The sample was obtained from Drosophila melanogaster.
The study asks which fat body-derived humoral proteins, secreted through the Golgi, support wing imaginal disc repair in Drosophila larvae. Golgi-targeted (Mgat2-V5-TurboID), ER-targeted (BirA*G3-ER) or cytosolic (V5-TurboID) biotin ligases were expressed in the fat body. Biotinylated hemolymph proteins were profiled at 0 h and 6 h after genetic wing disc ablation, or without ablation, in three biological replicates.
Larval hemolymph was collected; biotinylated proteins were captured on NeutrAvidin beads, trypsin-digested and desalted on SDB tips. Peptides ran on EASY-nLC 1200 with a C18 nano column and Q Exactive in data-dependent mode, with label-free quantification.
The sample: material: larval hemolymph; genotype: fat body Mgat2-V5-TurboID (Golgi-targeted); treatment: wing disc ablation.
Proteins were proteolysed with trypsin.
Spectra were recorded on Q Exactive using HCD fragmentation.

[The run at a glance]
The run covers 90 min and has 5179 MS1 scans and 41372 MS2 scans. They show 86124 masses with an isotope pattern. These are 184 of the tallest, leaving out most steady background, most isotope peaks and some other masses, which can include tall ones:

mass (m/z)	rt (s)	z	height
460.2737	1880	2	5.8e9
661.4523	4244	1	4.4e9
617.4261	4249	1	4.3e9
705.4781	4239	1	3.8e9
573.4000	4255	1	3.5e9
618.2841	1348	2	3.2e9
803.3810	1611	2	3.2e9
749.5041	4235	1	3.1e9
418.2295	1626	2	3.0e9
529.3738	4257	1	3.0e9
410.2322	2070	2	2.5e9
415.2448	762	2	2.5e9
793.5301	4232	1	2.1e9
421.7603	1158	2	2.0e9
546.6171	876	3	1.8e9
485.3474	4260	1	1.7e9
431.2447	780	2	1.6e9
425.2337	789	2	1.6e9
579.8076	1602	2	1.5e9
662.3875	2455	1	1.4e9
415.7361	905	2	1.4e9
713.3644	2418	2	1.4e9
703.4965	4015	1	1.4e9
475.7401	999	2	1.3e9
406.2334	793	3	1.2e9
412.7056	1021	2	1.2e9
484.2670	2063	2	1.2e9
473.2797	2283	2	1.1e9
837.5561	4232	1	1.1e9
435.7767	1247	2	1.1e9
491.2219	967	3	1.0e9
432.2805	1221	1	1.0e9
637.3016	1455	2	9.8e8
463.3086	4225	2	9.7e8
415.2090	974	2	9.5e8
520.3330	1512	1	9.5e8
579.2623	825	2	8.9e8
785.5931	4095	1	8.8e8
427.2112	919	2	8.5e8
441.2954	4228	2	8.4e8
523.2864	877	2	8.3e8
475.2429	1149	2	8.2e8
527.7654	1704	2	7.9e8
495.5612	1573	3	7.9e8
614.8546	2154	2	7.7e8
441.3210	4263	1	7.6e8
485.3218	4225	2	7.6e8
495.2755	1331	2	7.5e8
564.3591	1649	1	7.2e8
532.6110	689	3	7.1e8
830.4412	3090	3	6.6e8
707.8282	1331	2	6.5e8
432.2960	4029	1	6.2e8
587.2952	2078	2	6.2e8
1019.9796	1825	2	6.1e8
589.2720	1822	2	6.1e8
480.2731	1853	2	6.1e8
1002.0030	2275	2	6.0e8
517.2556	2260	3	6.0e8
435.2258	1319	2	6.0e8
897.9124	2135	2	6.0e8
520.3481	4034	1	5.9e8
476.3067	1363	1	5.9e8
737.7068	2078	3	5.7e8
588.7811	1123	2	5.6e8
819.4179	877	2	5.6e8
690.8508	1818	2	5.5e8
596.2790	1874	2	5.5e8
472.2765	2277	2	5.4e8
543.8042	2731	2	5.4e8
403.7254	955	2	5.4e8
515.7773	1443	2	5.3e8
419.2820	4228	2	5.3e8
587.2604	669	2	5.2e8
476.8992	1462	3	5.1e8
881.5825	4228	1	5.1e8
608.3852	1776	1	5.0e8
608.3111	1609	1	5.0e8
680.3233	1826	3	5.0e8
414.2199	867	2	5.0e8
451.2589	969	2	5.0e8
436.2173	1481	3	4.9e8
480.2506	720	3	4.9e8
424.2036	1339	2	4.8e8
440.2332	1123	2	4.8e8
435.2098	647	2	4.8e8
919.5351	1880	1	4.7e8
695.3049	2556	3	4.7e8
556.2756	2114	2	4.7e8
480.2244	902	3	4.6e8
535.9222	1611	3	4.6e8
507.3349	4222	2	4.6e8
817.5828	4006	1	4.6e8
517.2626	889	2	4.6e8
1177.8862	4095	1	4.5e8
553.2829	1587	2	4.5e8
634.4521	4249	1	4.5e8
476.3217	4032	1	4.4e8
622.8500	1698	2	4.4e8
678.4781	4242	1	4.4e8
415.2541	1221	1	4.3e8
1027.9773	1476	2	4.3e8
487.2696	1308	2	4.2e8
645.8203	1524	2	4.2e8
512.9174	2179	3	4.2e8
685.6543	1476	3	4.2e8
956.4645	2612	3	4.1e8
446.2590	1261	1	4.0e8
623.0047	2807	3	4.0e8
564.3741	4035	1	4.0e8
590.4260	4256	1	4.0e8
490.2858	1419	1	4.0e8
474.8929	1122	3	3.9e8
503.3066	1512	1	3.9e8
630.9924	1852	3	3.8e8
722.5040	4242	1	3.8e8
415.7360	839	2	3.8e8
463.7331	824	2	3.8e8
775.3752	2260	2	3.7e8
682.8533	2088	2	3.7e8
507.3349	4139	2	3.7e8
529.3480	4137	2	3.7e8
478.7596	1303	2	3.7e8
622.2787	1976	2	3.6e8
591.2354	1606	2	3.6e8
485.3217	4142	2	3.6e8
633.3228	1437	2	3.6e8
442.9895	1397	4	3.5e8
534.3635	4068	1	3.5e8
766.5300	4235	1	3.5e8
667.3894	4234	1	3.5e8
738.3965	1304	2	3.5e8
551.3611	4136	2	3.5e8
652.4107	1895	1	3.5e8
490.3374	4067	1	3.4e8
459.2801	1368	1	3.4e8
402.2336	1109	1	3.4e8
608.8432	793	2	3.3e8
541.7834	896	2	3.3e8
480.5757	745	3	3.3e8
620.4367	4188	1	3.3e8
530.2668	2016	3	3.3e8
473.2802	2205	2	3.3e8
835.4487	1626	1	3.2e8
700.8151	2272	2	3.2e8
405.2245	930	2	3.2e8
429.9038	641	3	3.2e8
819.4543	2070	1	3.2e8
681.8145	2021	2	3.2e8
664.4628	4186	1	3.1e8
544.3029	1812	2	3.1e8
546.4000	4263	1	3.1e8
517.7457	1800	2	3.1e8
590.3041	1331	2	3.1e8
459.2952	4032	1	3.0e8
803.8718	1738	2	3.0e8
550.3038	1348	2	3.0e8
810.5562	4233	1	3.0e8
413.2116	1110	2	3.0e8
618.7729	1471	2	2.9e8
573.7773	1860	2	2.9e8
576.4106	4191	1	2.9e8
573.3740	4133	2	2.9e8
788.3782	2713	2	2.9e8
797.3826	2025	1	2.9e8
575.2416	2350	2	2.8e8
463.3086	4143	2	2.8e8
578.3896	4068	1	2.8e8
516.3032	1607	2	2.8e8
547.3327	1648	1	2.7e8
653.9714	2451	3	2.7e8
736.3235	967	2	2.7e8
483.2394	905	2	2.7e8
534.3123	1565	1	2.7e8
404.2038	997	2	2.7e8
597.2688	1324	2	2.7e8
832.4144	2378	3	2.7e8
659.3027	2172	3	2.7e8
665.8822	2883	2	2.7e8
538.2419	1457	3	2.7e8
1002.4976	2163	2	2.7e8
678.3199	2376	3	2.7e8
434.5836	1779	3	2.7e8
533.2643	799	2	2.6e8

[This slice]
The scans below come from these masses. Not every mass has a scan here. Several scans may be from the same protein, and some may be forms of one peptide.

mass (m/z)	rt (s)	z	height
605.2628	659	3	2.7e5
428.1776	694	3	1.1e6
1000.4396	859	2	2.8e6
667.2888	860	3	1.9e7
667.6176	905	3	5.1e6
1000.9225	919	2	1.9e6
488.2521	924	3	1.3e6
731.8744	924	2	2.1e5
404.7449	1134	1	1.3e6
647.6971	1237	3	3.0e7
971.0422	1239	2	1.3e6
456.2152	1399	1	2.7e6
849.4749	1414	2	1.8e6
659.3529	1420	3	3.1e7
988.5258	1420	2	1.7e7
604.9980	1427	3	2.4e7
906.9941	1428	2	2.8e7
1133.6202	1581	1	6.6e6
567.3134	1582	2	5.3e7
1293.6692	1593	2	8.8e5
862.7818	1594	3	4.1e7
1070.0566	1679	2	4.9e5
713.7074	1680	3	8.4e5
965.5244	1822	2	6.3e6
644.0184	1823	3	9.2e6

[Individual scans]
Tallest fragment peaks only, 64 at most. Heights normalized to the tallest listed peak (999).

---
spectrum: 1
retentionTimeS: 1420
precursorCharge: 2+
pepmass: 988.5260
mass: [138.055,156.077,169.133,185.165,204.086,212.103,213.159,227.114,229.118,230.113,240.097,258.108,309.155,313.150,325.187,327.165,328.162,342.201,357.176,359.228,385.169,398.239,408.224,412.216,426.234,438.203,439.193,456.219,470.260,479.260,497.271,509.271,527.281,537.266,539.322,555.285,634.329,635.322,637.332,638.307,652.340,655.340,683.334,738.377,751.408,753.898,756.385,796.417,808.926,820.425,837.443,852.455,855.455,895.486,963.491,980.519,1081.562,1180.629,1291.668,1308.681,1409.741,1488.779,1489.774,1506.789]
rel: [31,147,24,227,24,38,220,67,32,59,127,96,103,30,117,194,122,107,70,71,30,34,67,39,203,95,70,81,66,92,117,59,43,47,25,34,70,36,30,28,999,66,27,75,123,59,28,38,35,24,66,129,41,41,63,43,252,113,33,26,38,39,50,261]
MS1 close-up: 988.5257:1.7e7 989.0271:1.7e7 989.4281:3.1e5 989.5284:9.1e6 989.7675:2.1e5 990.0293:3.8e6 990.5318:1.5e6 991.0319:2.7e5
Explained peaks:
- y1, 156.077
- y2, 227.114
- y3, 328.162
- y4, 456.219
- y5, 555.285
- y6, 652.340
- y7, 751.408
- y8, 852.455
- y9, 980.519
- y10, 1081.562
- y11, 1180.629
- y12, 1308.681
- y13, 1409.741
- y14, 1506.789
- y14²⁺, 753.898
- b2, 213.159
- b3, 342.201
- b4, 470.260
- b7, 796.417
- b8, 895.486
- y4-NH3, 439.193
- y6-H2O, 634.329
- y9-NH3, 963.491
- y12-NH3, 1291.668
- y14-H2O, 1488.779
- y14-NH3, 1489.774
- y15-H2O²⁺, 808.926
- a2, 185.165
- internal TQ-H2O, 212.103
- internal VE, 229.118
- internal TQ, 230.113
- internal EQ-H2O, 240.097
- internal EQ, 258.108
- internal QPT-H2O, 309.155
- internal PVQ, 325.187
- internal QPT, 327.165
- internal VEQ, 357.176
- internal PTQV, 426.234
- internal PVQTA, 497.271
- internal PTQVT, 527.281
- internal PTQVTQ, 655.340
Putative peptide: IVEQPTQVTQTVPVQTAH 99%

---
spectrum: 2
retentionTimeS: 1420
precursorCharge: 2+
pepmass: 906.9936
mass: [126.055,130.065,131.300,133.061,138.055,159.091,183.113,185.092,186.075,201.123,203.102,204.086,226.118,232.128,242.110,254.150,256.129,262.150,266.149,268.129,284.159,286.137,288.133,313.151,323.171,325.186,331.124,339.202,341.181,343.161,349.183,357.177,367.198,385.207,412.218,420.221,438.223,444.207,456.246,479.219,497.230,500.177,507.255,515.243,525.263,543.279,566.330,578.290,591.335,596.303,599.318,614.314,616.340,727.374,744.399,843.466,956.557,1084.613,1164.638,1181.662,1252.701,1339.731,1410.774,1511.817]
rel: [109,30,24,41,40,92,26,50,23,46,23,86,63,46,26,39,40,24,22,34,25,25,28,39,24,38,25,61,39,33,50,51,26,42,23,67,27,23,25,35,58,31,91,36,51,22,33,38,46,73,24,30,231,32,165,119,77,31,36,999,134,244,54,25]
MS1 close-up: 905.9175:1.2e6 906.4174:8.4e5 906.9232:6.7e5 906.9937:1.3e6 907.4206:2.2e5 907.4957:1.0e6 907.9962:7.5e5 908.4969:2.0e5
Explained peaks:
- y2, 262.150
- y3, 349.183
- y4, 420.221
- y6, 616.340
- y7, 744.399
- y8, 843.466
- y9, 956.557
- y10, 1084.613
- y11, 1181.662
- y11²⁺, 591.335
- y12, 1252.701
- y13, 1339.731
- y14, 1410.774
- y15, 1511.817
- b2, 201.123
- y6-NH3, 599.318
- y7-NH3, 727.374
- y11-NH3, 1164.638
- b2-H2O, 183.113
- b3-H2O, 284.159
- b4-H2O, 385.207
- b5-H2O, 456.246
- b6-H2O, 543.279
- b7-H2O, 614.314
- internal TT-H2O, 185.092
- internal TT, 203.102
- internal PQ, 226.118
- internal SAP, 256.129
- internal VQP, 325.186
- internal PQL, 339.202
- internal PQLVQ, 566.330
Putative peptide: VTTTASAPQLVQPVASSR 99%

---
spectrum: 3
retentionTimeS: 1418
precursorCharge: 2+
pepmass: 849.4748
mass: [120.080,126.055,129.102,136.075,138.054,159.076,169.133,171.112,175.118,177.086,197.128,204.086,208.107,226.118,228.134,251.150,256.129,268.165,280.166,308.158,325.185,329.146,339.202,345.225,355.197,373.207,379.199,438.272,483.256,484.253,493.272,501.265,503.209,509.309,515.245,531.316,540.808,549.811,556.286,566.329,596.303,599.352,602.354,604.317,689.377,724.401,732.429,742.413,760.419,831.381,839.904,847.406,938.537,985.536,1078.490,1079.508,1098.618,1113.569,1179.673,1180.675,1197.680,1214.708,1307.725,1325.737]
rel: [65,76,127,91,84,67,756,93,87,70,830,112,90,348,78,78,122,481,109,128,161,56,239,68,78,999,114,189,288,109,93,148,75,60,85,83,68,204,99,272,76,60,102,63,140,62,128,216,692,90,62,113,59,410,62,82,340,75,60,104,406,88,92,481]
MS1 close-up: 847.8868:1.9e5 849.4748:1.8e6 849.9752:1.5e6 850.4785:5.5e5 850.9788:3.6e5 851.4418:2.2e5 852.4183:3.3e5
Explained peaks:
- y2, 177.086
- y4, 373.207
- y5, 501.265
- y9, 938.537
- b5, 531.316
- b6, 602.354
- b7, 689.377
- b8, 760.419
- b10, 985.536
- b10²⁺, 493.272
- b11, 1098.618
- b11²⁺, 549.811
- b12, 1197.680
- b12²⁺, 599.352
- b13, 1325.737
- y2-H2O, 159.076
- y4-H2O, 355.197
- y5-H2O, 483.256
- b8-H2O, 742.413
- b11-H2O²⁺, 540.808
- b12-H2O, 1179.673
- b12-NH3, 1180.675
- b13-H2O, 1307.725
- a8, 732.429
- internal PV-CO, 169.133
- internal VA, 171.112
- internal PV, 197.128
- internal PQ, 226.118
- internal VQ, 228.134
- internal SAP, 256.129
- internal PVA, 268.165
- internal VQP, 325.185
- internal PQL, 339.202
- internal PQLV, 438.272
- internal PQLVQ, 566.329
Putative peptide: KVTTTASAPQLVQPVAS 99%

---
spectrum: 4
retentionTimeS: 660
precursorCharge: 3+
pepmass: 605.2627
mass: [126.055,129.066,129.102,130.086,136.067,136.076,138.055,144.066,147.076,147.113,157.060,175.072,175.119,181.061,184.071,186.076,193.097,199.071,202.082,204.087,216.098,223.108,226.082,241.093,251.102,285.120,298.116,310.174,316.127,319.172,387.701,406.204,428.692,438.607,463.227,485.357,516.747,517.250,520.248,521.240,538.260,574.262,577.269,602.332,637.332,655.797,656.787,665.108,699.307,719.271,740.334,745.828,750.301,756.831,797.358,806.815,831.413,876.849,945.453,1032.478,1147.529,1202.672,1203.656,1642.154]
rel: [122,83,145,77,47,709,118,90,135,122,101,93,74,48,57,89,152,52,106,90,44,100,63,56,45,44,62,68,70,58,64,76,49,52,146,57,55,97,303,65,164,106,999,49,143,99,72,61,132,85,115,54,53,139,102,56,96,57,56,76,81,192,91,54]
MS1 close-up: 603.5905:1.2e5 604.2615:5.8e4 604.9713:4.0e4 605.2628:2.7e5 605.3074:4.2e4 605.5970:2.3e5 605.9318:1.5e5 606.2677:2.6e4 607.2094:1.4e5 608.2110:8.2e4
Explained peaks:
- y1, 147.113
- y2, 310.174
- y4, 538.260
- y5, 637.332
- y5²⁺, 319.172
- y6²⁺, 387.701
- y7, 831.413
- y8, 945.453
- y9, 1032.478
- y9²⁺, 516.747
- y10, 1147.529
- y10²⁺, 574.262
- y11²⁺, 655.797
- y12²⁺, 699.307
- b2, 175.072
- y1-H2O, 129.102
- y1-NH3, 130.086
- y4-NH3, 521.240
- b2-H2O, 157.060
- b3-H2O, 285.120
- a2, 147.076
- Imm-Y, 136.076
Putative peptide: SSQNSYDSNGHVNNYK 99%

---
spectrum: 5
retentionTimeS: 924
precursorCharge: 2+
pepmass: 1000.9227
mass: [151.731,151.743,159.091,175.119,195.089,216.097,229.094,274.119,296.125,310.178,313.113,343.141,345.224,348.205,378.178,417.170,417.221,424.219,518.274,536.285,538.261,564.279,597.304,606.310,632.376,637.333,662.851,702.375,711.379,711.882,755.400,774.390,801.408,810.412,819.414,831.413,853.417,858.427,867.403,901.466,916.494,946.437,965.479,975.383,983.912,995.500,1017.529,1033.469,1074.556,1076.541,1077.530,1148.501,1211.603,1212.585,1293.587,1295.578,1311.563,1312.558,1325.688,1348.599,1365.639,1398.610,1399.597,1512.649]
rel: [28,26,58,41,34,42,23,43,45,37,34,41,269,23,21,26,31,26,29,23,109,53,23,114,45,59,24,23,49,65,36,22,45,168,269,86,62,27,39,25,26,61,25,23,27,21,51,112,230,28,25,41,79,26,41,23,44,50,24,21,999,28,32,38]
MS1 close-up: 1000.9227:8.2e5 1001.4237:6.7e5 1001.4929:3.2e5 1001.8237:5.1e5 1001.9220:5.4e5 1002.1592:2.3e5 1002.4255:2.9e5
Relative to scan 4, this peptide measures about 187.06 Da heavier. The peaks in common include that scan's y2, y4, y5 and y7.
Explained peaks:
- y2, 310.178
- y3, 424.219
- y4, 538.261
- y5, 637.333
- y6, 774.390
- y7, 831.413
- y8, 946.437
- y9, 1033.469
- y10, 1148.501
- y11, 1311.563
- y12, 1398.610
- y13, 1512.649
- b2, 274.119
- b3-H2O, 343.141
- Imm-W, 159.091
- y11 isotope, 1312.558
Putative peptide: WSSQNSYDSN(deam)GHVNNYK 99%

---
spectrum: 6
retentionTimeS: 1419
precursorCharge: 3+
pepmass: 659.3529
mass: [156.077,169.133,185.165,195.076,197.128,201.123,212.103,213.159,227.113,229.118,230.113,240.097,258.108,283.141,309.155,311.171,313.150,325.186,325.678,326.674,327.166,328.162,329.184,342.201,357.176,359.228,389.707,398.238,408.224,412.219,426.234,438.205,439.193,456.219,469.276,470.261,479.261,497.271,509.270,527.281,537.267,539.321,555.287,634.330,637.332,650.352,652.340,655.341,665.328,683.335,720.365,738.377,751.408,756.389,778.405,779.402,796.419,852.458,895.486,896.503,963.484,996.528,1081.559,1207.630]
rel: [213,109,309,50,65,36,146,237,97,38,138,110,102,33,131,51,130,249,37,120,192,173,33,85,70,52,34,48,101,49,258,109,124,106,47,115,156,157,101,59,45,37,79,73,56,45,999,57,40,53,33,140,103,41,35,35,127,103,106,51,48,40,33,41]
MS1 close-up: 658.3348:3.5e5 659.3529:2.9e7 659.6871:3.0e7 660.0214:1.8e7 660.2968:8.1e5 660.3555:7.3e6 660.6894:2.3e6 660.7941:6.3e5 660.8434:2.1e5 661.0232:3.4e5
Same neutral mass as scan 1, in a different charge state and at about the same time. Shared peaks include that scan's y2, y3, y4, y5, y6, y7, y8 and y10.
Explained peaks:
- y1, 156.077
- y2, 227.113
- y3, 328.162
- y4, 456.219
- y5, 555.287
- y6, 652.340
- y6²⁺, 326.674
- y7, 751.408
- y8, 852.458
- y10, 1081.559
- b2, 213.159
- b3, 342.201
- b4, 470.261
- b7, 796.419
- b8, 895.486
- b9, 996.528
- y4-H2O, 438.205
- y4-NH3, 439.193
- y6-H2O, 634.330
- y9-NH3, 963.484
- b6-H2O, 650.352
- b7-H2O, 778.405
- b11-H2O, 1207.630
- a2, 185.165
- internal VP-CO, 169.133
- internal VP, 197.128
- internal VT, 201.123
- internal TQ-H2O, 212.103
- internal VE, 229.118
- internal TQ, 230.113
- internal EQ-H2O, 240.097
- internal EQ, 258.108
- internal QPT-H2O, 309.155
- internal PVQ, 325.186
- internal QPT, 327.166
- internal VEQ, 357.176
- internal PTQV, 426.234
- internal PVQTA, 497.271
- internal PTQVT, 527.281
- internal PTQVTQ, 655.341
- b7-H2O isotope, 779.402
Putative peptide: IVEQPTQVTQTVPVQTAH 99%

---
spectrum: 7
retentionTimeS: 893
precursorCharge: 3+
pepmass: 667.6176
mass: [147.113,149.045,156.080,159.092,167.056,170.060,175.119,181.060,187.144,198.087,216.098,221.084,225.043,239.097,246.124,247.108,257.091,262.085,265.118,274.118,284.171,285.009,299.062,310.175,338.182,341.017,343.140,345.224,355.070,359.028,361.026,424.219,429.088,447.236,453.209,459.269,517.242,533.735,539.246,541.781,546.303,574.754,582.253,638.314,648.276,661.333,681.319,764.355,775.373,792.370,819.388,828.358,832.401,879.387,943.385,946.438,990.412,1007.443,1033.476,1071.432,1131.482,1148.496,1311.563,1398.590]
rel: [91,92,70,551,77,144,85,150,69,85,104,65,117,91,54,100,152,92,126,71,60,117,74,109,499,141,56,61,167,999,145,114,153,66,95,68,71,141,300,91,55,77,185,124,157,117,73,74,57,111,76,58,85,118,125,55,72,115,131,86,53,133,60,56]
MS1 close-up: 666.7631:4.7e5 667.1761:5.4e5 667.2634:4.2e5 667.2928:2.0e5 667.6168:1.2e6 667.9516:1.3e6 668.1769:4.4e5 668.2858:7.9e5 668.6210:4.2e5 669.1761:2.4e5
The same neutral mass as scan 5, at another charge. A modification may sit on another residue here, which would move the fragments between the two sites. The peaks in common include that scan's b2, y2, y3, y8, y9, y10, y11 and y12.
Explained peaks:
- y1, 147.113
- y2, 310.175
- y3, 424.219
- y4, 539.246
- y5, 638.314
- y6, 775.373
- y7, 832.401
- y8, 946.438
- y9, 1033.476
- y9²⁺, 517.242
- y10, 1148.496
- y10²⁺, 574.754
- y11, 1311.563
- y12, 1398.590
- b2, 274.118
- y10-NH3, 1131.482
- b3-H2O, 343.140
- a2, 246.124
- Imm-W, 159.092
Putative peptide: WSSQNSYDSNGHVN(deam)NYK 95%

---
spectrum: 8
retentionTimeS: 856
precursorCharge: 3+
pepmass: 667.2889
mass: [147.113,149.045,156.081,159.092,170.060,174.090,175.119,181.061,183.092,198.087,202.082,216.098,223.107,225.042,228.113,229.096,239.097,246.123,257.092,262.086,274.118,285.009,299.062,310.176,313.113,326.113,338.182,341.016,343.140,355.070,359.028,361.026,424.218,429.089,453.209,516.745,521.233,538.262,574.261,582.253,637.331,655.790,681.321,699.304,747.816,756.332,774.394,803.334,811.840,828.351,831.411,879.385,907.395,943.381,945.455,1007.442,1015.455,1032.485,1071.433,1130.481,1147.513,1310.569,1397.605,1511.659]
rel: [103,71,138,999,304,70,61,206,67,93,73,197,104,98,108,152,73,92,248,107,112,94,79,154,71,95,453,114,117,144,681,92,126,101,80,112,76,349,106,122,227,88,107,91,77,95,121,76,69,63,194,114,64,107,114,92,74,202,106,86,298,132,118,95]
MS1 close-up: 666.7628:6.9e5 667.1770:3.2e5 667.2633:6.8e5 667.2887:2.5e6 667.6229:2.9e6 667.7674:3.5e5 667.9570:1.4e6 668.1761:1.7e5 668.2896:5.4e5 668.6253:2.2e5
Against scan 5, this peptide measures about 0.99 Da lighter. Shared peaks include that scan's b2, y2, y3, y4, y5, y6 and y7. Moved by the same mass: scan 5's y8 to 945.455, y9 to 1032.485, y10 to 1147.513, y11 to 1310.569, y12 to 1397.605.
Explained peaks:
- y1, 147.113
- y2, 310.176
- y3, 424.218
- y4, 538.262
- y5, 637.331
- y6, 774.394
- y7, 831.411
- y8, 945.455
- y9, 1032.485
- y9²⁺, 516.745
- y10, 1147.513
- y10²⁺, 574.261
- y11, 1310.569
- y11²⁺, 655.790
- y12, 1397.605
- y12²⁺, 699.304
- y13, 1511.659
- y13²⁺, 756.332
- y16²⁺, 907.395
- b2, 274.118
- y4-NH3, 521.233
- y9-NH3, 1015.455
- y10-NH3, 1130.481
- y13-NH3²⁺, 747.816
- y14-NH3²⁺, 811.840
- b3-H2O, 343.140
- a2, 246.123
- internal SQ-H2O, 198.087
- internal NS, 202.082
- internal SQ, 216.098
- Imm-W, 159.092
Putative peptide: WSSQNSYDSNGHVNNYK 99%
Likely co-fragmented peptide: NM(ox)QDM(ox)VEDYR, 2+, precursor 666.76. Ions: y1 175.119, b2 262.086, y2 338.182, y3 453.209, y4 582.253, y5 681.321, y6 828.351, y7 943.381

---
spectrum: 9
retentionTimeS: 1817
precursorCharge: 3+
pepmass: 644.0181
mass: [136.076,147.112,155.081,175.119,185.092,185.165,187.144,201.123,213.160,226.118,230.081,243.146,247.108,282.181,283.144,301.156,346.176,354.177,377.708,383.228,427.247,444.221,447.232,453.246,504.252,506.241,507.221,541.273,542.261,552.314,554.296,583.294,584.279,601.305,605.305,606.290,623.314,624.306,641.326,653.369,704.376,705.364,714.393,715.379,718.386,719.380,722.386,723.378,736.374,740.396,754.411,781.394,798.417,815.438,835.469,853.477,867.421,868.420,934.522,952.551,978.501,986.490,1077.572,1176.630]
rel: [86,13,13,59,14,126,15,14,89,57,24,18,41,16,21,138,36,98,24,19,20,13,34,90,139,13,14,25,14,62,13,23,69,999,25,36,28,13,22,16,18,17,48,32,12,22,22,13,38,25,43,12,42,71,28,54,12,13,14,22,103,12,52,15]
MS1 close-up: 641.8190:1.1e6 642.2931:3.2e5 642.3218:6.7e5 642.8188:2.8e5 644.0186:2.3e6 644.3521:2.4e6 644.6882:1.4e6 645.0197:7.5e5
Explained peaks:
- y1, 175.119
- y4, 447.232
- y5, 504.252
- y6, 601.305
- y6²⁺, 301.156
- y7, 714.393
- y8, 815.438
- y9, 978.501
- y10, 1077.572
- y11, 1176.630
- b2, 213.160
- b7, 754.411
- b8, 853.477
- b9, 952.551
- y6-H2O, 583.294
- y6-NH3, 584.279
- y8-NH3, 798.417
- b3-H2O, 282.181
- b4-H2O, 383.228
- b8-H2O, 835.469
- a2, 185.165
- internal PG, 155.081
- internal PQ, 226.118
- internal PQQ, 354.177
- internal PQQV, 453.246
- internal PQQVV, 552.314
- internal PQQVVY, 715.379
- Imm-Y, 136.076
Putative peptide: IVSTPQQVVYTIPGGSQR 99%

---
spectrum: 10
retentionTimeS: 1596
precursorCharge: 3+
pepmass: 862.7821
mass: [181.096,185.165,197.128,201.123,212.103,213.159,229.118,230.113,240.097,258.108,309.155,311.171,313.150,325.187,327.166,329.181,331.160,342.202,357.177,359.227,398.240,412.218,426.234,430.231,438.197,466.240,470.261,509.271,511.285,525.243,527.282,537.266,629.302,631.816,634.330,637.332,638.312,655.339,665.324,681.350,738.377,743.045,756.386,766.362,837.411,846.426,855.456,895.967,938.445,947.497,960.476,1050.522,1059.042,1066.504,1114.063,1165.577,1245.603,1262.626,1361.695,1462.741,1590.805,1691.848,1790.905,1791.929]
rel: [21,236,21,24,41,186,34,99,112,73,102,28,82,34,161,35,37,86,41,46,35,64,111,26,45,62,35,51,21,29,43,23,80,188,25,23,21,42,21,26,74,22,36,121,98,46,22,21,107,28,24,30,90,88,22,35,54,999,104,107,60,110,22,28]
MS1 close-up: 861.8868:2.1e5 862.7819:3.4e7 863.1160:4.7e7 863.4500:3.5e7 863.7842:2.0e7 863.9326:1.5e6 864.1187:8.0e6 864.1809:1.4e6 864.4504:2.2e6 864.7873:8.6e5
Compared with scan 1, the neutral mass is about 610.29 Da heavier. Shared peaks include that scan's b2, b3 and b4. Shifted by that mass: that scan's y1 to 766.362 (y5 here), y3 to 938.445 (y7 here), y4 to 1066.504 (y8 here), y5 to 1165.577 (y9 here), y6 to 1262.626 (y10 here).
Explained peaks:
- y3, 466.240
- y4, 629.302
- y5, 766.362
- y7, 938.445
- y8, 1066.504
- y9, 1165.577
- y10, 1262.626
- y10²⁺, 631.816
- y11, 1361.695
- y11²⁺, 681.350
- y12, 1462.741
- y13, 1590.805
- y14, 1691.848
- y14²⁺, 846.426
- y15, 1790.905
- y15²⁺, 895.967
- y18²⁺, 1059.042
- b2, 213.159
- b3, 342.202
- b4, 470.261
- y8-NH3²⁺, 525.243
- y10-NH3, 1245.603
- y18-NH3²⁺, 1050.522
- y19-H2O²⁺, 1114.063
- a2, 185.165
- internal VP, 197.128
- internal VT, 201.123
- internal TQ-H2O, 212.103
- internal VE, 229.118
- internal TQ, 230.113
- internal EQ-H2O, 240.097
- internal EQ, 258.108
- internal QPT-H2O, 309.155
- internal TQV-H2O, 311.171
- internal TQT-H2O, 313.150
- internal PVQ, 325.187
- internal QPT, 327.166
- internal TQV, 329.181
- internal TQT, 331.160
- internal VEQ, 357.177
- internal PTQV, 426.234
- internal TQVT, 430.231
- internal PTQVT, 527.282
- internal PVQTAH, 634.330
- internal PTQVTQ, 655.339
Putative peptide: IVEQPTQVTQTVPVQTAHYYQR 99%

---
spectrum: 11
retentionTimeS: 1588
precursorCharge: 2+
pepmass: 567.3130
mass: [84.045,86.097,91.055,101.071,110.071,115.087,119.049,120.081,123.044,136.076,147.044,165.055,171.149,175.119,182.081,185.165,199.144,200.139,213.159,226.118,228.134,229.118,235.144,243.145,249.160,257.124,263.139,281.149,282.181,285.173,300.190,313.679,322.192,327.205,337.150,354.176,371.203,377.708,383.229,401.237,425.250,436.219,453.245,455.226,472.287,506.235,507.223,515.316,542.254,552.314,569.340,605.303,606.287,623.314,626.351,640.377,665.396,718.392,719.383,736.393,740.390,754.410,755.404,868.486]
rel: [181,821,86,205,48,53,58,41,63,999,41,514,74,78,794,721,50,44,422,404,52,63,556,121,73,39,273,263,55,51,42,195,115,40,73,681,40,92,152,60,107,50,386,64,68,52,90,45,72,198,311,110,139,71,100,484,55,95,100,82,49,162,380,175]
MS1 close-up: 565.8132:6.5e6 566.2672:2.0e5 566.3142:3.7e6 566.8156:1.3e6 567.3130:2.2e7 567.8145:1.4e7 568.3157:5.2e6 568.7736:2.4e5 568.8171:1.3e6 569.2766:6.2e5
Compared with scan 9, this peptide measures about 796.42 Da lighter. Shared peaks include that scan's b2 and b7. Shifted by that mass: that scan's y9 to 182.081 (y1 here), y10 to 281.149 (y2 here).
Explained peaks:
- y1, 182.081
- y2, 281.149
- b2, 213.159
- b3, 300.190
- b4, 401.237
- b6, 626.351
- b7, 754.410
- y2-H2O, 263.139
- b3-H2O, 282.181
- b4-H2O, 383.229
- b7-H2O, 736.393
- a2, 185.165
- internal QVV, 327.205
- internal PQQ, 354.176
- internal PQQV, 453.245
- internal TPQQ, 455.226
- internal PQQVV, 552.314
- Imm-Q-NH3, 84.045
- Imm-L/I, 86.097
- Imm-Q, 101.071
- Imm-Y, 136.076
Putative peptide: IVSTPQQVVY 99%

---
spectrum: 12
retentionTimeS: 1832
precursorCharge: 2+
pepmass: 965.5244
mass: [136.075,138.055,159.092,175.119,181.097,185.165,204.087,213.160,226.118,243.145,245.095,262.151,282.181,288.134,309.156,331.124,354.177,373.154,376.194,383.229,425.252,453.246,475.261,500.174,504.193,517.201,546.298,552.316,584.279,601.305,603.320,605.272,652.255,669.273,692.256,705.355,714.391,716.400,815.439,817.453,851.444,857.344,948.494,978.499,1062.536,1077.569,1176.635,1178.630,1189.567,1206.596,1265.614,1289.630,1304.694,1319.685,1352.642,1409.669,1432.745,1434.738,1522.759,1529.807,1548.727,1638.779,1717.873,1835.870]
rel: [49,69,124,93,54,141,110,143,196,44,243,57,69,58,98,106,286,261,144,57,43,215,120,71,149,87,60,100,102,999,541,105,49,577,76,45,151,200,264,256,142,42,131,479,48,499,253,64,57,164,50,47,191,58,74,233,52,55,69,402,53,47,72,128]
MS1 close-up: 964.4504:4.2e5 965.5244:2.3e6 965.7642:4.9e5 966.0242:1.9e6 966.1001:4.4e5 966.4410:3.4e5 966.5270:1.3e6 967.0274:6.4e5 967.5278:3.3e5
Same neutral mass as scan 9, in a different charge state and at about the same time. Recurring here: scan 9's b2, y1, y6, y7, y8, y9, y10 and y11.
Explained peaks:
- y1, 175.119
- y6, 601.305
- y7, 714.391
- y8, 815.439
- y9, 978.499
- y10, 1077.569
- y11, 1176.635
- y12, 1304.694
- y13, 1432.745
- y14, 1529.807
- y16, 1717.873
- b2, 213.160
- y6-NH3, 584.279
- b3-H2O, 282.181
- b4-H2O, 383.229
- a2, 185.165
- internal PQ, 226.118
- internal PQQ, 354.177
- internal PQQV, 453.246
- internal PQQVV, 552.316
- Imm-Y, 136.075
Putative peptide: IVSTPQQVVYTIPGGSQR 99%

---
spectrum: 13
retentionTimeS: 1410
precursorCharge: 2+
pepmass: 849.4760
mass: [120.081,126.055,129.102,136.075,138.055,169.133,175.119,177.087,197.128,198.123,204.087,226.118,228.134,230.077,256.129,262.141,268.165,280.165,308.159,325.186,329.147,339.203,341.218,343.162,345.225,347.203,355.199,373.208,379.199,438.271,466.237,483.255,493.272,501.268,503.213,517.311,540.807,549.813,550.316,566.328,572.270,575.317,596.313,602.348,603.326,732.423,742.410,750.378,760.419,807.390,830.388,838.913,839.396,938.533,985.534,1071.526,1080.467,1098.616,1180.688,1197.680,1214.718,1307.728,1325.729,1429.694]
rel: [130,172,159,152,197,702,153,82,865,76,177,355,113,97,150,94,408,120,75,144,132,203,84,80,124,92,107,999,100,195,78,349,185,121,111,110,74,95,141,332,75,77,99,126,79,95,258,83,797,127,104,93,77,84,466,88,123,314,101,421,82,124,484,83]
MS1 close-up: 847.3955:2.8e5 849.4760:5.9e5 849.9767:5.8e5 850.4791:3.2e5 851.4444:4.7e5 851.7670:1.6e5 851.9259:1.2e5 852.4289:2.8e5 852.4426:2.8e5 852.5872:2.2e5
The same precursor as scan 3 and at about the same time. The peaks in common include that scan's b11, b11²⁺, b12, b13, y2, y4, y5 and y9.
Explained peaks:
- y2, 177.087
- y4, 373.208
- y5, 501.268
- y9, 938.533
- b6, 602.348
- b8, 760.419
- b10, 985.534
- b10²⁺, 493.272
- b11, 1098.616
- b11²⁺, 549.813
- b12, 1197.680
- b13, 1325.729
- y4-H2O, 355.199
- y5-H2O, 483.255
- b8-H2O, 742.410
- b11-H2O²⁺, 540.807
- b13-H2O, 1307.728
- a8, 732.423
- internal PV-CO, 169.133
- internal PV, 197.128
- internal PQ-CO, 198.123
- internal PQ, 226.118
- internal VQ, 228.134
- internal SAP, 256.129
- internal PVA, 268.165
- internal VQP, 325.186
- internal PQL, 339.203
- internal QLV, 341.218
- internal PQLV, 438.271
- internal PQLVQ, 566.328
Putative peptide: KVTTTASAPQLVQPVAS 90%

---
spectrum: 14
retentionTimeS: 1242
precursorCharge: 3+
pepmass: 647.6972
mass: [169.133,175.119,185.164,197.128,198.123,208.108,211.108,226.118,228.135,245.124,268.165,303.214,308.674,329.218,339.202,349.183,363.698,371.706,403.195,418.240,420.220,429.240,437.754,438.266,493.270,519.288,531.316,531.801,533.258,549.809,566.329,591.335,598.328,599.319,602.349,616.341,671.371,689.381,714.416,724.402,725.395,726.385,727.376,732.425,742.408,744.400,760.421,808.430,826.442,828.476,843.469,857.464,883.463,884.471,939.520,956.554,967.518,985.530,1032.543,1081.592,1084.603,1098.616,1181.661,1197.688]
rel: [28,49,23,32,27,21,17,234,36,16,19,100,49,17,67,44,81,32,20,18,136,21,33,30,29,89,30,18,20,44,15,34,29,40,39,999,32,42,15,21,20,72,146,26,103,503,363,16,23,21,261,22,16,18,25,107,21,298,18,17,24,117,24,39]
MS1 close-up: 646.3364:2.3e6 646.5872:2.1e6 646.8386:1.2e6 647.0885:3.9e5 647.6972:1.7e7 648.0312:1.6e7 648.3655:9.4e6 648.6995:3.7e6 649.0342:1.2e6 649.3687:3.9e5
Relative to scan 2, the neutral mass is about 128.10 Da heavier. Shared peaks include that scan's y4, y6, y7, y8, y9, y10, y11 and y11²⁺. Shifted by that mass: that scan's b2 to 329.218 (b3 here).
Explained peaks:
- y1, 175.119
- y3, 349.183
- y4, 420.220
- y5, 519.288
- y6, 616.341
- y6²⁺, 308.674
- y7, 744.400
- y8, 843.469
- y9, 956.554
- y10, 1084.603
- y11, 1181.661
- y11²⁺, 591.335
- b3, 329.218
- b5, 531.316
- b6, 602.349
- b7, 689.381
- b8, 760.421
- b9, 857.464
- b9²⁺, 429.240
- b10, 985.530
- b10²⁺, 493.270
- b11, 1098.616
- b11²⁺, 549.809
- b12, 1197.688
- y2-NH3, 245.124
- y4-NH3, 403.195
- y6-H2O, 598.328
- y6-NH3, 599.319
- y7-H2O, 726.385
- y7-NH3, 727.376
- y7-H2O²⁺, 363.698
- y8-NH3, 826.442
- y9-NH3, 939.520
- b7-H2O, 671.371
- b8-H2O, 742.408
- b8-H2O²⁺, 371.706
- b10-H2O, 967.518
- b11-NH3, 1081.592
- a8, 732.425
- internal PV-CO, 169.133
- internal PV, 197.128
- internal PQ-CO, 198.123
- internal PQ, 226.118
- internal VQ, 228.135
- internal PVA, 268.165
- internal PQL, 339.202
- internal PQLVQ, 566.329
Putative peptide: KVTTTASAPQLVQPVASSR 99%

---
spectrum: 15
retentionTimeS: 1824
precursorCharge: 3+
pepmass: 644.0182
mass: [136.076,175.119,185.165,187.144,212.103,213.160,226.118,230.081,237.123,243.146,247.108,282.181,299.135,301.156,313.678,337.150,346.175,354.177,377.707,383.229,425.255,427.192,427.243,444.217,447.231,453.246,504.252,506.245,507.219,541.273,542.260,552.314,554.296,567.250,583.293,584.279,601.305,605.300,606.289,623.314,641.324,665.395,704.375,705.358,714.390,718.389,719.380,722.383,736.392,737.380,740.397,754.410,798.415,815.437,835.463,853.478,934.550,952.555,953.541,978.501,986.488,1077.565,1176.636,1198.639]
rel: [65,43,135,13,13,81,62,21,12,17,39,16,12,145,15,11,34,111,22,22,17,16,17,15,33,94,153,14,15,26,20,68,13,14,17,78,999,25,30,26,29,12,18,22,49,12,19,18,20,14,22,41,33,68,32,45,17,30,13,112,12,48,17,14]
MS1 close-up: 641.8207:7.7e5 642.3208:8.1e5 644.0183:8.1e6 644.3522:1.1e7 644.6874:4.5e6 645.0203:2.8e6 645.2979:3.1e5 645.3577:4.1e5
The same precursor as scan 9 and at about the same time. Shared peaks include that scan's y5, y6, y6²⁺, y7, y8, y9, y10 and y11.
Explained peaks:
- y1, 175.119
- y4, 447.231
- y5, 504.252
- y6, 601.305
- y6²⁺, 301.156
- y7, 714.390
- y8, 815.437
- y9, 978.501
- y10, 1077.565
- y11, 1176.636
- b2, 213.160
- b7, 754.410
- b8, 853.478
- b9, 952.555
- y6-H2O, 583.293
- y6-NH3, 584.279
- y8-NH3, 798.415
- b3-H2O, 282.181
- b4-H2O, 383.229
- b7-H2O, 736.392
- b7-NH3, 737.380
- b8-H2O, 835.463
- b11-H2O, 1198.639
- a2, 185.165
- internal PGG, 212.103
- internal PQ, 226.118
- internal PGGS, 299.135
- internal PQQ, 354.177
- internal PGGSQ, 427.192
- internal PQQV, 453.246
- internal PQQVV, 552.314
- Imm-Y, 136.076
Putative peptide: IVSTPQQVVYTIPGGSQR 99%

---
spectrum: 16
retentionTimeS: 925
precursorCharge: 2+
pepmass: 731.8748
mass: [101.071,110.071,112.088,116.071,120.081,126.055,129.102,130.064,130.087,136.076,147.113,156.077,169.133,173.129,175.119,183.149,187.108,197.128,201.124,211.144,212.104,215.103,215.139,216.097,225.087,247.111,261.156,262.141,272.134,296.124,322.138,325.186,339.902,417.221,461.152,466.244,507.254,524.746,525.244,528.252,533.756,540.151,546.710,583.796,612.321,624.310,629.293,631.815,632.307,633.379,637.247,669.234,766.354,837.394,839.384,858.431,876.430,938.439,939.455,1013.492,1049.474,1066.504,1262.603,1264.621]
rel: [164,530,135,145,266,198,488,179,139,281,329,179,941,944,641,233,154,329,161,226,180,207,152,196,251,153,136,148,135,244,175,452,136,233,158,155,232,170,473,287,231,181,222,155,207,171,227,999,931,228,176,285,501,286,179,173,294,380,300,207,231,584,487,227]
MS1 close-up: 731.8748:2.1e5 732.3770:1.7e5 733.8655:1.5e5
Relative to scan 10, this peptide measures about 1123.59 Da lighter. Shared peaks include that scan's y3, y4, y5, y7, y8, y10 and y10²⁺.
Explained peaks:
- y1, 175.119
- y3, 466.244
- y4, 629.293
- y5, 766.354
- y6, 837.394
- y7, 938.439
- y8, 1066.504
- y8²⁺, 533.756
- y10, 1262.603
- y10²⁺, 631.815
- b2, 201.124
- y8-NH3, 1049.474
- y8-H2O²⁺, 524.746
- y8-NH3²⁺, 525.244
- a2, 173.129
- internal PVQ, 325.186
- Imm-Q, 101.071
- Imm-H, 110.071
- Imm-R-NH3, 112.088
- Imm-Y, 136.076
Putative peptide: TVPVQTAHYYQR 99%

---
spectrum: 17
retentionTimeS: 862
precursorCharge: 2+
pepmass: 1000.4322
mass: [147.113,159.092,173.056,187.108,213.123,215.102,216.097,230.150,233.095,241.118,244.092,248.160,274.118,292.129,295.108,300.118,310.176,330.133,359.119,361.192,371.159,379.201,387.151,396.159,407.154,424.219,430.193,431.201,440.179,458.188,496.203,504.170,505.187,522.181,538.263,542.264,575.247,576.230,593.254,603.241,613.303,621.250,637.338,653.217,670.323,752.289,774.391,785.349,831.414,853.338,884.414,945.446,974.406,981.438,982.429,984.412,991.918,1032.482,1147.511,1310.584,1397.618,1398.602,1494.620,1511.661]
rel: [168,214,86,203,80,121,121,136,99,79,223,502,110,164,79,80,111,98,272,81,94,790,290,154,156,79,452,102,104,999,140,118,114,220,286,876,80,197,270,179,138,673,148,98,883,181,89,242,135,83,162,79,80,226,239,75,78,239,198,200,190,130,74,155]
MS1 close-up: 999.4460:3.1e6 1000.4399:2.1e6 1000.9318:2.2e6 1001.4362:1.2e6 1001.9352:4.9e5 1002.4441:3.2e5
The same neutral mass as scan 8, at another charge and at about the same time. Recurring here: that scan's y6, y7, y8, y9, y10, y11, y12 and y13.
Explained peaks:
- y1, 147.113
- y2, 310.176
- y3, 424.219
- y4, 538.263
- y5, 637.338
- y6, 774.391
- y7, 831.414
- y8, 945.446
- y9, 1032.482
- y10, 1147.511
- y11, 1310.584
- y12, 1397.618
- y13, 1511.661
- b2, 274.118
- b5, 603.241
- b7, 853.338
- y13-NH3, 1494.620
- precursor-NH3²⁺, 991.918
- internal SNGH, 396.159
- Imm-W, 159.092
Putative peptide: WSSQNSYDSNGHVNNYK 99%

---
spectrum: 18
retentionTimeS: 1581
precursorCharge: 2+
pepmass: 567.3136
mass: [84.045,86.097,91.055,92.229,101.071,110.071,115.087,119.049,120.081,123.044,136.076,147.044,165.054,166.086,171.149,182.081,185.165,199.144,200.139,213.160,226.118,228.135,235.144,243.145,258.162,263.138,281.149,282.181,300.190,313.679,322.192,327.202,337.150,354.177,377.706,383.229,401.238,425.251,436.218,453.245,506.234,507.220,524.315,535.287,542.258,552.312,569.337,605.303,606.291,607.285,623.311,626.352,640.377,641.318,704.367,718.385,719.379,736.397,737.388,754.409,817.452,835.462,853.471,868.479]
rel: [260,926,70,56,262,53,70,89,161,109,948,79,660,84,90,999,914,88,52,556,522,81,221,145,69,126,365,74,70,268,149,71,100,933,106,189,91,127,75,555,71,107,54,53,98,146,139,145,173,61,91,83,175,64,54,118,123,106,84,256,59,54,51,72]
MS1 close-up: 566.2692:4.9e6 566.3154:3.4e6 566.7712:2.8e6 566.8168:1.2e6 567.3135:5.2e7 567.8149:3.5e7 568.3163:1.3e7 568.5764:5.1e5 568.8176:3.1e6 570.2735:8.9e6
Same precursor as scan 11 and at about the same time. The peaks in common include scan 11's b2, b3, b4, b6, b7, y1 and y2.
Explained peaks:
- y1, 182.081
- y2, 281.149
- b2, 213.160
- b3, 300.190
- b4, 401.238
- b6, 626.352
- b7, 754.409
- b8, 853.471
- y2-H2O, 263.138
- b3-H2O, 282.181
- b4-H2O, 383.229
- b7-H2O, 736.397
- b7-NH3, 737.388
- b8-H2O, 835.462
- a2, 185.165
- internal VV-CO, 171.149
- internal VV, 199.144
- internal QV-CO, 200.139
- internal PQ, 226.118
- internal QV, 228.135
- internal QVV, 327.202
- internal PQQ, 354.177
- internal PQQV, 453.245
- internal PQQVV, 552.312
- Imm-Q-NH3, 84.045
- Imm-L/I, 86.097
- Imm-Q, 101.071
- Imm-Y, 136.076
Putative peptide: IVSTPQQVVY 99%

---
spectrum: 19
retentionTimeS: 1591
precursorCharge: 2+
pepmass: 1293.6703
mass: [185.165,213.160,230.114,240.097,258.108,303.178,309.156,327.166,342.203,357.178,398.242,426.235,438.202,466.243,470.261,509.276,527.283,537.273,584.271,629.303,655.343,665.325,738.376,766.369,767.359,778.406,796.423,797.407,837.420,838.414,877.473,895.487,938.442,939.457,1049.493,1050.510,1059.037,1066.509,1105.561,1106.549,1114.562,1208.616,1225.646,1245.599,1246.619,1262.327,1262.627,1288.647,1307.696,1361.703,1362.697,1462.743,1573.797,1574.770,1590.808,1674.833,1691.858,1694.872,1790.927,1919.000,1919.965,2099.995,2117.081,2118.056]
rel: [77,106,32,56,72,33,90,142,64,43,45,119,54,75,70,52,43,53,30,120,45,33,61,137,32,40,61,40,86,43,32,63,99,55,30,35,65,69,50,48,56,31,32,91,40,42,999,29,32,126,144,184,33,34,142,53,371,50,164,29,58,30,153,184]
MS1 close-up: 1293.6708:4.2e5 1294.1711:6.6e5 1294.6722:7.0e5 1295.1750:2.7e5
Same neutral mass as scan 10, at another charge and at about the same time. Shared peaks include that scan's y8, y10, y11, y12, y13, y14, y15 and y18²⁺.
Explained peaks:
- y2, 303.178
- y3, 466.243
- y4, 629.303
- y5, 766.369
- y7, 938.442
- y8, 1066.509
- y10, 1262.627
- y11, 1361.703
- y12, 1462.743
- y13, 1590.808
- y14, 1691.858
- y15, 1790.927
- y16, 1919.000
- y18, 2117.081
- y18²⁺, 1059.037
- b2, 213.160
- b3, 342.203
- b4, 470.261
- b7, 796.423
- b8, 895.487
- b11, 1225.646
- y8-NH3, 1049.493
- y10-NH3, 1245.599
- y13-NH3, 1573.797
- y14-NH3, 1674.833
- y14-H2O²⁺, 837.420
- y19-NH3²⁺, 1114.562
- b7-H2O, 778.406
- b8-H2O, 877.473
- b11-NH3, 1208.616
- b12-NH3, 1307.696
- a2, 185.165
- internal TQ, 230.114
- internal EQ-H2O, 240.097
- internal EQ, 258.108
- internal QPT-H2O, 309.156
- internal QPT, 327.166
- internal VEQ, 357.178
- internal PTQV, 426.235
- internal PTQVT, 527.283
- internal PTQVTQ, 655.343
- y11 isotope, 1362.697
Putative peptide: IVEQPTQVTQTVPVQTAHYYQR 99%

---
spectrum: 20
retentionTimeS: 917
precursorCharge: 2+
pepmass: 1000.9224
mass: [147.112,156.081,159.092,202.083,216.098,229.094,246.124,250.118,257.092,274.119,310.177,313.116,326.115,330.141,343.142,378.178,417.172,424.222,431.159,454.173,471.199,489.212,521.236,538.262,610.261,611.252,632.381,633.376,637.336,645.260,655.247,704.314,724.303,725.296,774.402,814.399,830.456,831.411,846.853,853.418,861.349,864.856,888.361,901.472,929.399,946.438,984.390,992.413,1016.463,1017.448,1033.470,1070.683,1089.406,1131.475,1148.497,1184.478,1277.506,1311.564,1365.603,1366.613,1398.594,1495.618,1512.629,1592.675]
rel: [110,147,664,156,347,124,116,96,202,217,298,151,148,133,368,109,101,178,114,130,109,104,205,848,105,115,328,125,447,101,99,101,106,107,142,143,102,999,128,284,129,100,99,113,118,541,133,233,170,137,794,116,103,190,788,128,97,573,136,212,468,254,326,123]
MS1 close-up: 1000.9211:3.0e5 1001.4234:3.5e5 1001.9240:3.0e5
The same precursor as scan 5 and at about the same time. Shared peaks include scan 5's y5, y7, y8, y9, y10, y11, y12 and y13.
Explained peaks:
- y1, 147.112
- y2, 310.177
- y3, 424.222
- y4, 538.262
- y5, 637.336
- y7, 831.411
- y8, 946.438
- y9, 1033.470
- y10, 1148.497
- y11, 1311.564
- y12, 1398.594
- y13, 1512.629
- b2, 274.119
- b4, 489.212
- y4-NH3, 521.236
- y10-NH3, 1131.475
- y13-NH3, 1495.618
- b3-H2O, 343.142
- b4-H2O, 471.199
- a2, 246.124
- precursor-NH3²⁺, 992.413
- internal NS, 202.083
- internal SQ, 216.098
- internal NN, 229.094
- internal SQN, 330.141
- internal SSQN, 417.172
- Imm-W, 159.092
Putative peptide: WSSQNSYDSN(deam)GHVNNYK 99%

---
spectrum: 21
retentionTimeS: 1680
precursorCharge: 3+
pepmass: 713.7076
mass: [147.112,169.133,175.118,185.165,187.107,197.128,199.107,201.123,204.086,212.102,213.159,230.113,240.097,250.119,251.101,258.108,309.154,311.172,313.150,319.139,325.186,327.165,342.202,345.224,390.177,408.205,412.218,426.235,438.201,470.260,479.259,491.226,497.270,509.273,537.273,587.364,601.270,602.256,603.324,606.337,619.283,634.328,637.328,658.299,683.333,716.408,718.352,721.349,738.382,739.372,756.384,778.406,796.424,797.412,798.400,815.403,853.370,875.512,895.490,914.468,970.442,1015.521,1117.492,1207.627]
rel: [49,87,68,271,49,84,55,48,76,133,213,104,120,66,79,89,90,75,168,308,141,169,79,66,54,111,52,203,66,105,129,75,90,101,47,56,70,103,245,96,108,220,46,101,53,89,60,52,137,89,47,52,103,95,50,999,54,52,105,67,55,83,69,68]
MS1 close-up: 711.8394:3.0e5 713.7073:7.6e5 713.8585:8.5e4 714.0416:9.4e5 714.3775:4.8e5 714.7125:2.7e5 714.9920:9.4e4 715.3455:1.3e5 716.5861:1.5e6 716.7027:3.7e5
Compared with scan 1, the neutral mass is about 163.06 Da heavier. The peaks in common include scan 1's b2, b3, b4, b7 and b8. Shifted by that mass: that scan's y1 to 319.139 (y2 here), y2 to 390.177 (y3 here), y3 to 491.226 (y4 here), y4 to 619.283 (y5 here), y5 to 718.352 (y6 here).
Explained peaks:
- y2, 319.139
- y3, 390.177
- y4, 491.226
- y5, 619.283
- y6, 718.352
- y7, 815.403
- y7²⁺, 408.205
- y8, 914.468
- y9, 1015.521
- b2, 213.159
- b3, 342.202
- b4, 470.260
- b7, 796.424
- b8, 895.490
- y5-H2O, 601.270
- y5-NH3, 602.256
- b7-H2O, 778.406
- b11-H2O, 1207.627
- a2, 185.165
- internal VP-CO, 169.133
- internal VP, 197.128
- internal PT, 199.107
- internal VT, 201.123
- internal TQ-H2O, 212.102
- internal TQ, 230.113
- internal EQ-H2O, 240.097
- internal EQ, 258.108
- internal QPT-H2O, 309.154
- internal PVQ, 325.186
- internal QPT, 327.165
- internal PTQV, 426.235
- internal PVQTA, 497.270
- internal PVQTAH, 634.328
Putative peptide: IVEQPTQVTQTVPVQTAHY 99%

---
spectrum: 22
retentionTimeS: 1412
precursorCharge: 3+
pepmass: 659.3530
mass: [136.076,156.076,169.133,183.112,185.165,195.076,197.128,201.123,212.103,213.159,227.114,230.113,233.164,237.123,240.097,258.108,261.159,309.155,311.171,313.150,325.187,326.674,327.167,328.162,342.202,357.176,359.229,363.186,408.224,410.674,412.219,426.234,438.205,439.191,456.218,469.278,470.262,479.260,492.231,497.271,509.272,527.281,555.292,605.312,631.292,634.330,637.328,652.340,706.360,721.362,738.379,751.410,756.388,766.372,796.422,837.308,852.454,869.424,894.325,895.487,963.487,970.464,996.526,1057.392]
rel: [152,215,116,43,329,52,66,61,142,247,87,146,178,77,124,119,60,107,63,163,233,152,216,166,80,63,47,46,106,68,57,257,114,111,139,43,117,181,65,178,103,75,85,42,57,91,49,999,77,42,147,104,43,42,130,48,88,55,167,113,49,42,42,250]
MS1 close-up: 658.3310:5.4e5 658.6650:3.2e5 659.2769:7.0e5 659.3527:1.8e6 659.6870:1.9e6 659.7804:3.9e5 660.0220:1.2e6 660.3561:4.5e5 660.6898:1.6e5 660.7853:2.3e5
The same neutral mass as scan 1, in a different charge state and at about the same time. Recurring here: scan 1's y1, y2, y3, y4, y5, y6, y7 and y8.
Explained peaks:
- y1, 156.076
- y2, 227.114
- y3, 328.162
- y4, 456.218
- y5, 555.292
- y6, 652.340
- y6²⁺, 326.674
- y7, 751.410
- y8, 852.454
- b2, 213.159
- b3, 342.202
- b4, 470.262
- b7, 796.422
- b8, 895.487
- b9, 996.526
- y4-H2O, 438.205
- y4-NH3, 439.191
- y6-H2O, 634.330
- y9-NH3, 963.487
- a2, 185.165
- internal VP-CO, 169.133
- internal VT-H2O, 183.112
- internal VP, 197.128
- internal VT, 201.123
- internal TQ-H2O, 212.103
- internal TQ, 230.113
- internal EQ-H2O, 240.097
- internal EQ, 258.108
- internal QPT-H2O, 309.155
- internal PVQ, 325.187
- internal QPT, 327.167
- internal VEQ, 357.176
- internal PTQV, 426.234
- internal PVQTA, 497.271
- internal PTQVT, 527.281
Putative peptide: IVEQPTQVTQTVPVQTAH 99%

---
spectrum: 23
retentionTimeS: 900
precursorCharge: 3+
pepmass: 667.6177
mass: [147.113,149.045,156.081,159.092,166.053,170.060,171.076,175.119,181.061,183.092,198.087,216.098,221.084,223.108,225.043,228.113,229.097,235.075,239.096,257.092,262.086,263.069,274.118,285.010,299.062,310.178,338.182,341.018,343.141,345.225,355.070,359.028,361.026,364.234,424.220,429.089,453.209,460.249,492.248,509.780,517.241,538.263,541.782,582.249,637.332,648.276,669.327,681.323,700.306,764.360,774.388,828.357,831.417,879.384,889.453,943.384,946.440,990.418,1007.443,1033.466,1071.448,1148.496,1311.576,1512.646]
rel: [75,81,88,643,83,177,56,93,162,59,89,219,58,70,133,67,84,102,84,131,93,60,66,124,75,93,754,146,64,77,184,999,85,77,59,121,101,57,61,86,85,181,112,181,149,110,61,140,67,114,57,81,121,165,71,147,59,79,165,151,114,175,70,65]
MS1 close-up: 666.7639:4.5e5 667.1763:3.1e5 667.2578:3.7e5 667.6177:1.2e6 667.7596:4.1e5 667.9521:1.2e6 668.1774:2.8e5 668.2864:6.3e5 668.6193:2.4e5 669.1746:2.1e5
Same precursor as scan 7 and at about the same time. A modification may sit on another residue here, which would move the fragments between the two sites. Shared peaks include that scan's y1, y2, y3, y8, y9, y9²⁺, y10 and y11.
Explained peaks:
- y1, 147.113
- y2, 310.178
- y3, 424.220
- y4, 538.263
- y5, 637.332
- y6, 774.388
- y7, 831.417
- y8, 946.440
- y9, 1033.466
- y9²⁺, 517.241
- y10, 1148.496
- y11, 1311.576
- y13, 1512.646
- b2, 274.118
- b3-H2O, 343.141
- Imm-W, 159.092
Putative peptide: WSSQNSYDSN(deam)GHVNNYK 99%

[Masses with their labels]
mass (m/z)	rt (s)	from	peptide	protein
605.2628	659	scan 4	SSQNSYDSNGHVNNYK	fon
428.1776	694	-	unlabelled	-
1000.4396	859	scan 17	WSSQNSYDSNGHVNNYK	fon
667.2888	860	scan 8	WSSQNSYDSNGHVNNYK	fon
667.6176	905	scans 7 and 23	WSSQNSYDSN(deam)GHVNNYK	fon
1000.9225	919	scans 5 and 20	WSSQNSYDSN(deam)GHVNNYK	fon
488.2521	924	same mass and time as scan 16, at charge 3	TVPVQTAHYYQR	fon
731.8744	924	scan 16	TVPVQTAHYYQR	fon
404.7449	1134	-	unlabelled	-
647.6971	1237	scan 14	KVTTTASAPQLVQPVASSR	fon
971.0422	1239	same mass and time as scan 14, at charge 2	KVTTTASAPQLVQPVASSR	fon
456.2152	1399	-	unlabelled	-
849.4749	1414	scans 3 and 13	KVTTTASAPQLVQPVAS	fon
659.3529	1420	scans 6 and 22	IVEQPTQVTQTVPVQTAH	fon
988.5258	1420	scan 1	IVEQPTQVTQTVPVQTAH	fon
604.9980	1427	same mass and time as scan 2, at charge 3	VTTTASAPQLVQPVASSR	fon
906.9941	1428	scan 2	VTTTASAPQLVQPVASSR	fon
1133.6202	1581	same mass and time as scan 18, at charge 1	IVSTPQQVVY	fon
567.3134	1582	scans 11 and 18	IVSTPQQVVY	fon
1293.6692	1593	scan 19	IVEQPTQVTQTVPVQTAHYYQR	fon
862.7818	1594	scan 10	IVEQPTQVTQTVPVQTAHYYQR	fon
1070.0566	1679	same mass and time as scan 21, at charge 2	IVEQPTQVTQTVPVQTAHY	fon
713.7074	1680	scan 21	IVEQPTQVTQTVPVQTAHY	fon
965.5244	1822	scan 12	IVSTPQQVVYTIPGGSQR	fon
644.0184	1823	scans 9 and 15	IVSTPQQVVYTIPGGSQR	fon

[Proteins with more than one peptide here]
- Scans 1, 2, 3, 4, 5, 6, 7, 8, 9, 10, 11, 12, 13, 14, 15, 16, 17, 18, 19, 20, 21, 22 and 23: 11 peptides of Fondue, isoform B (fon, Q9VIX7). These scans cover residues 240-257, 265-305 and 522-538 of its 577 residues.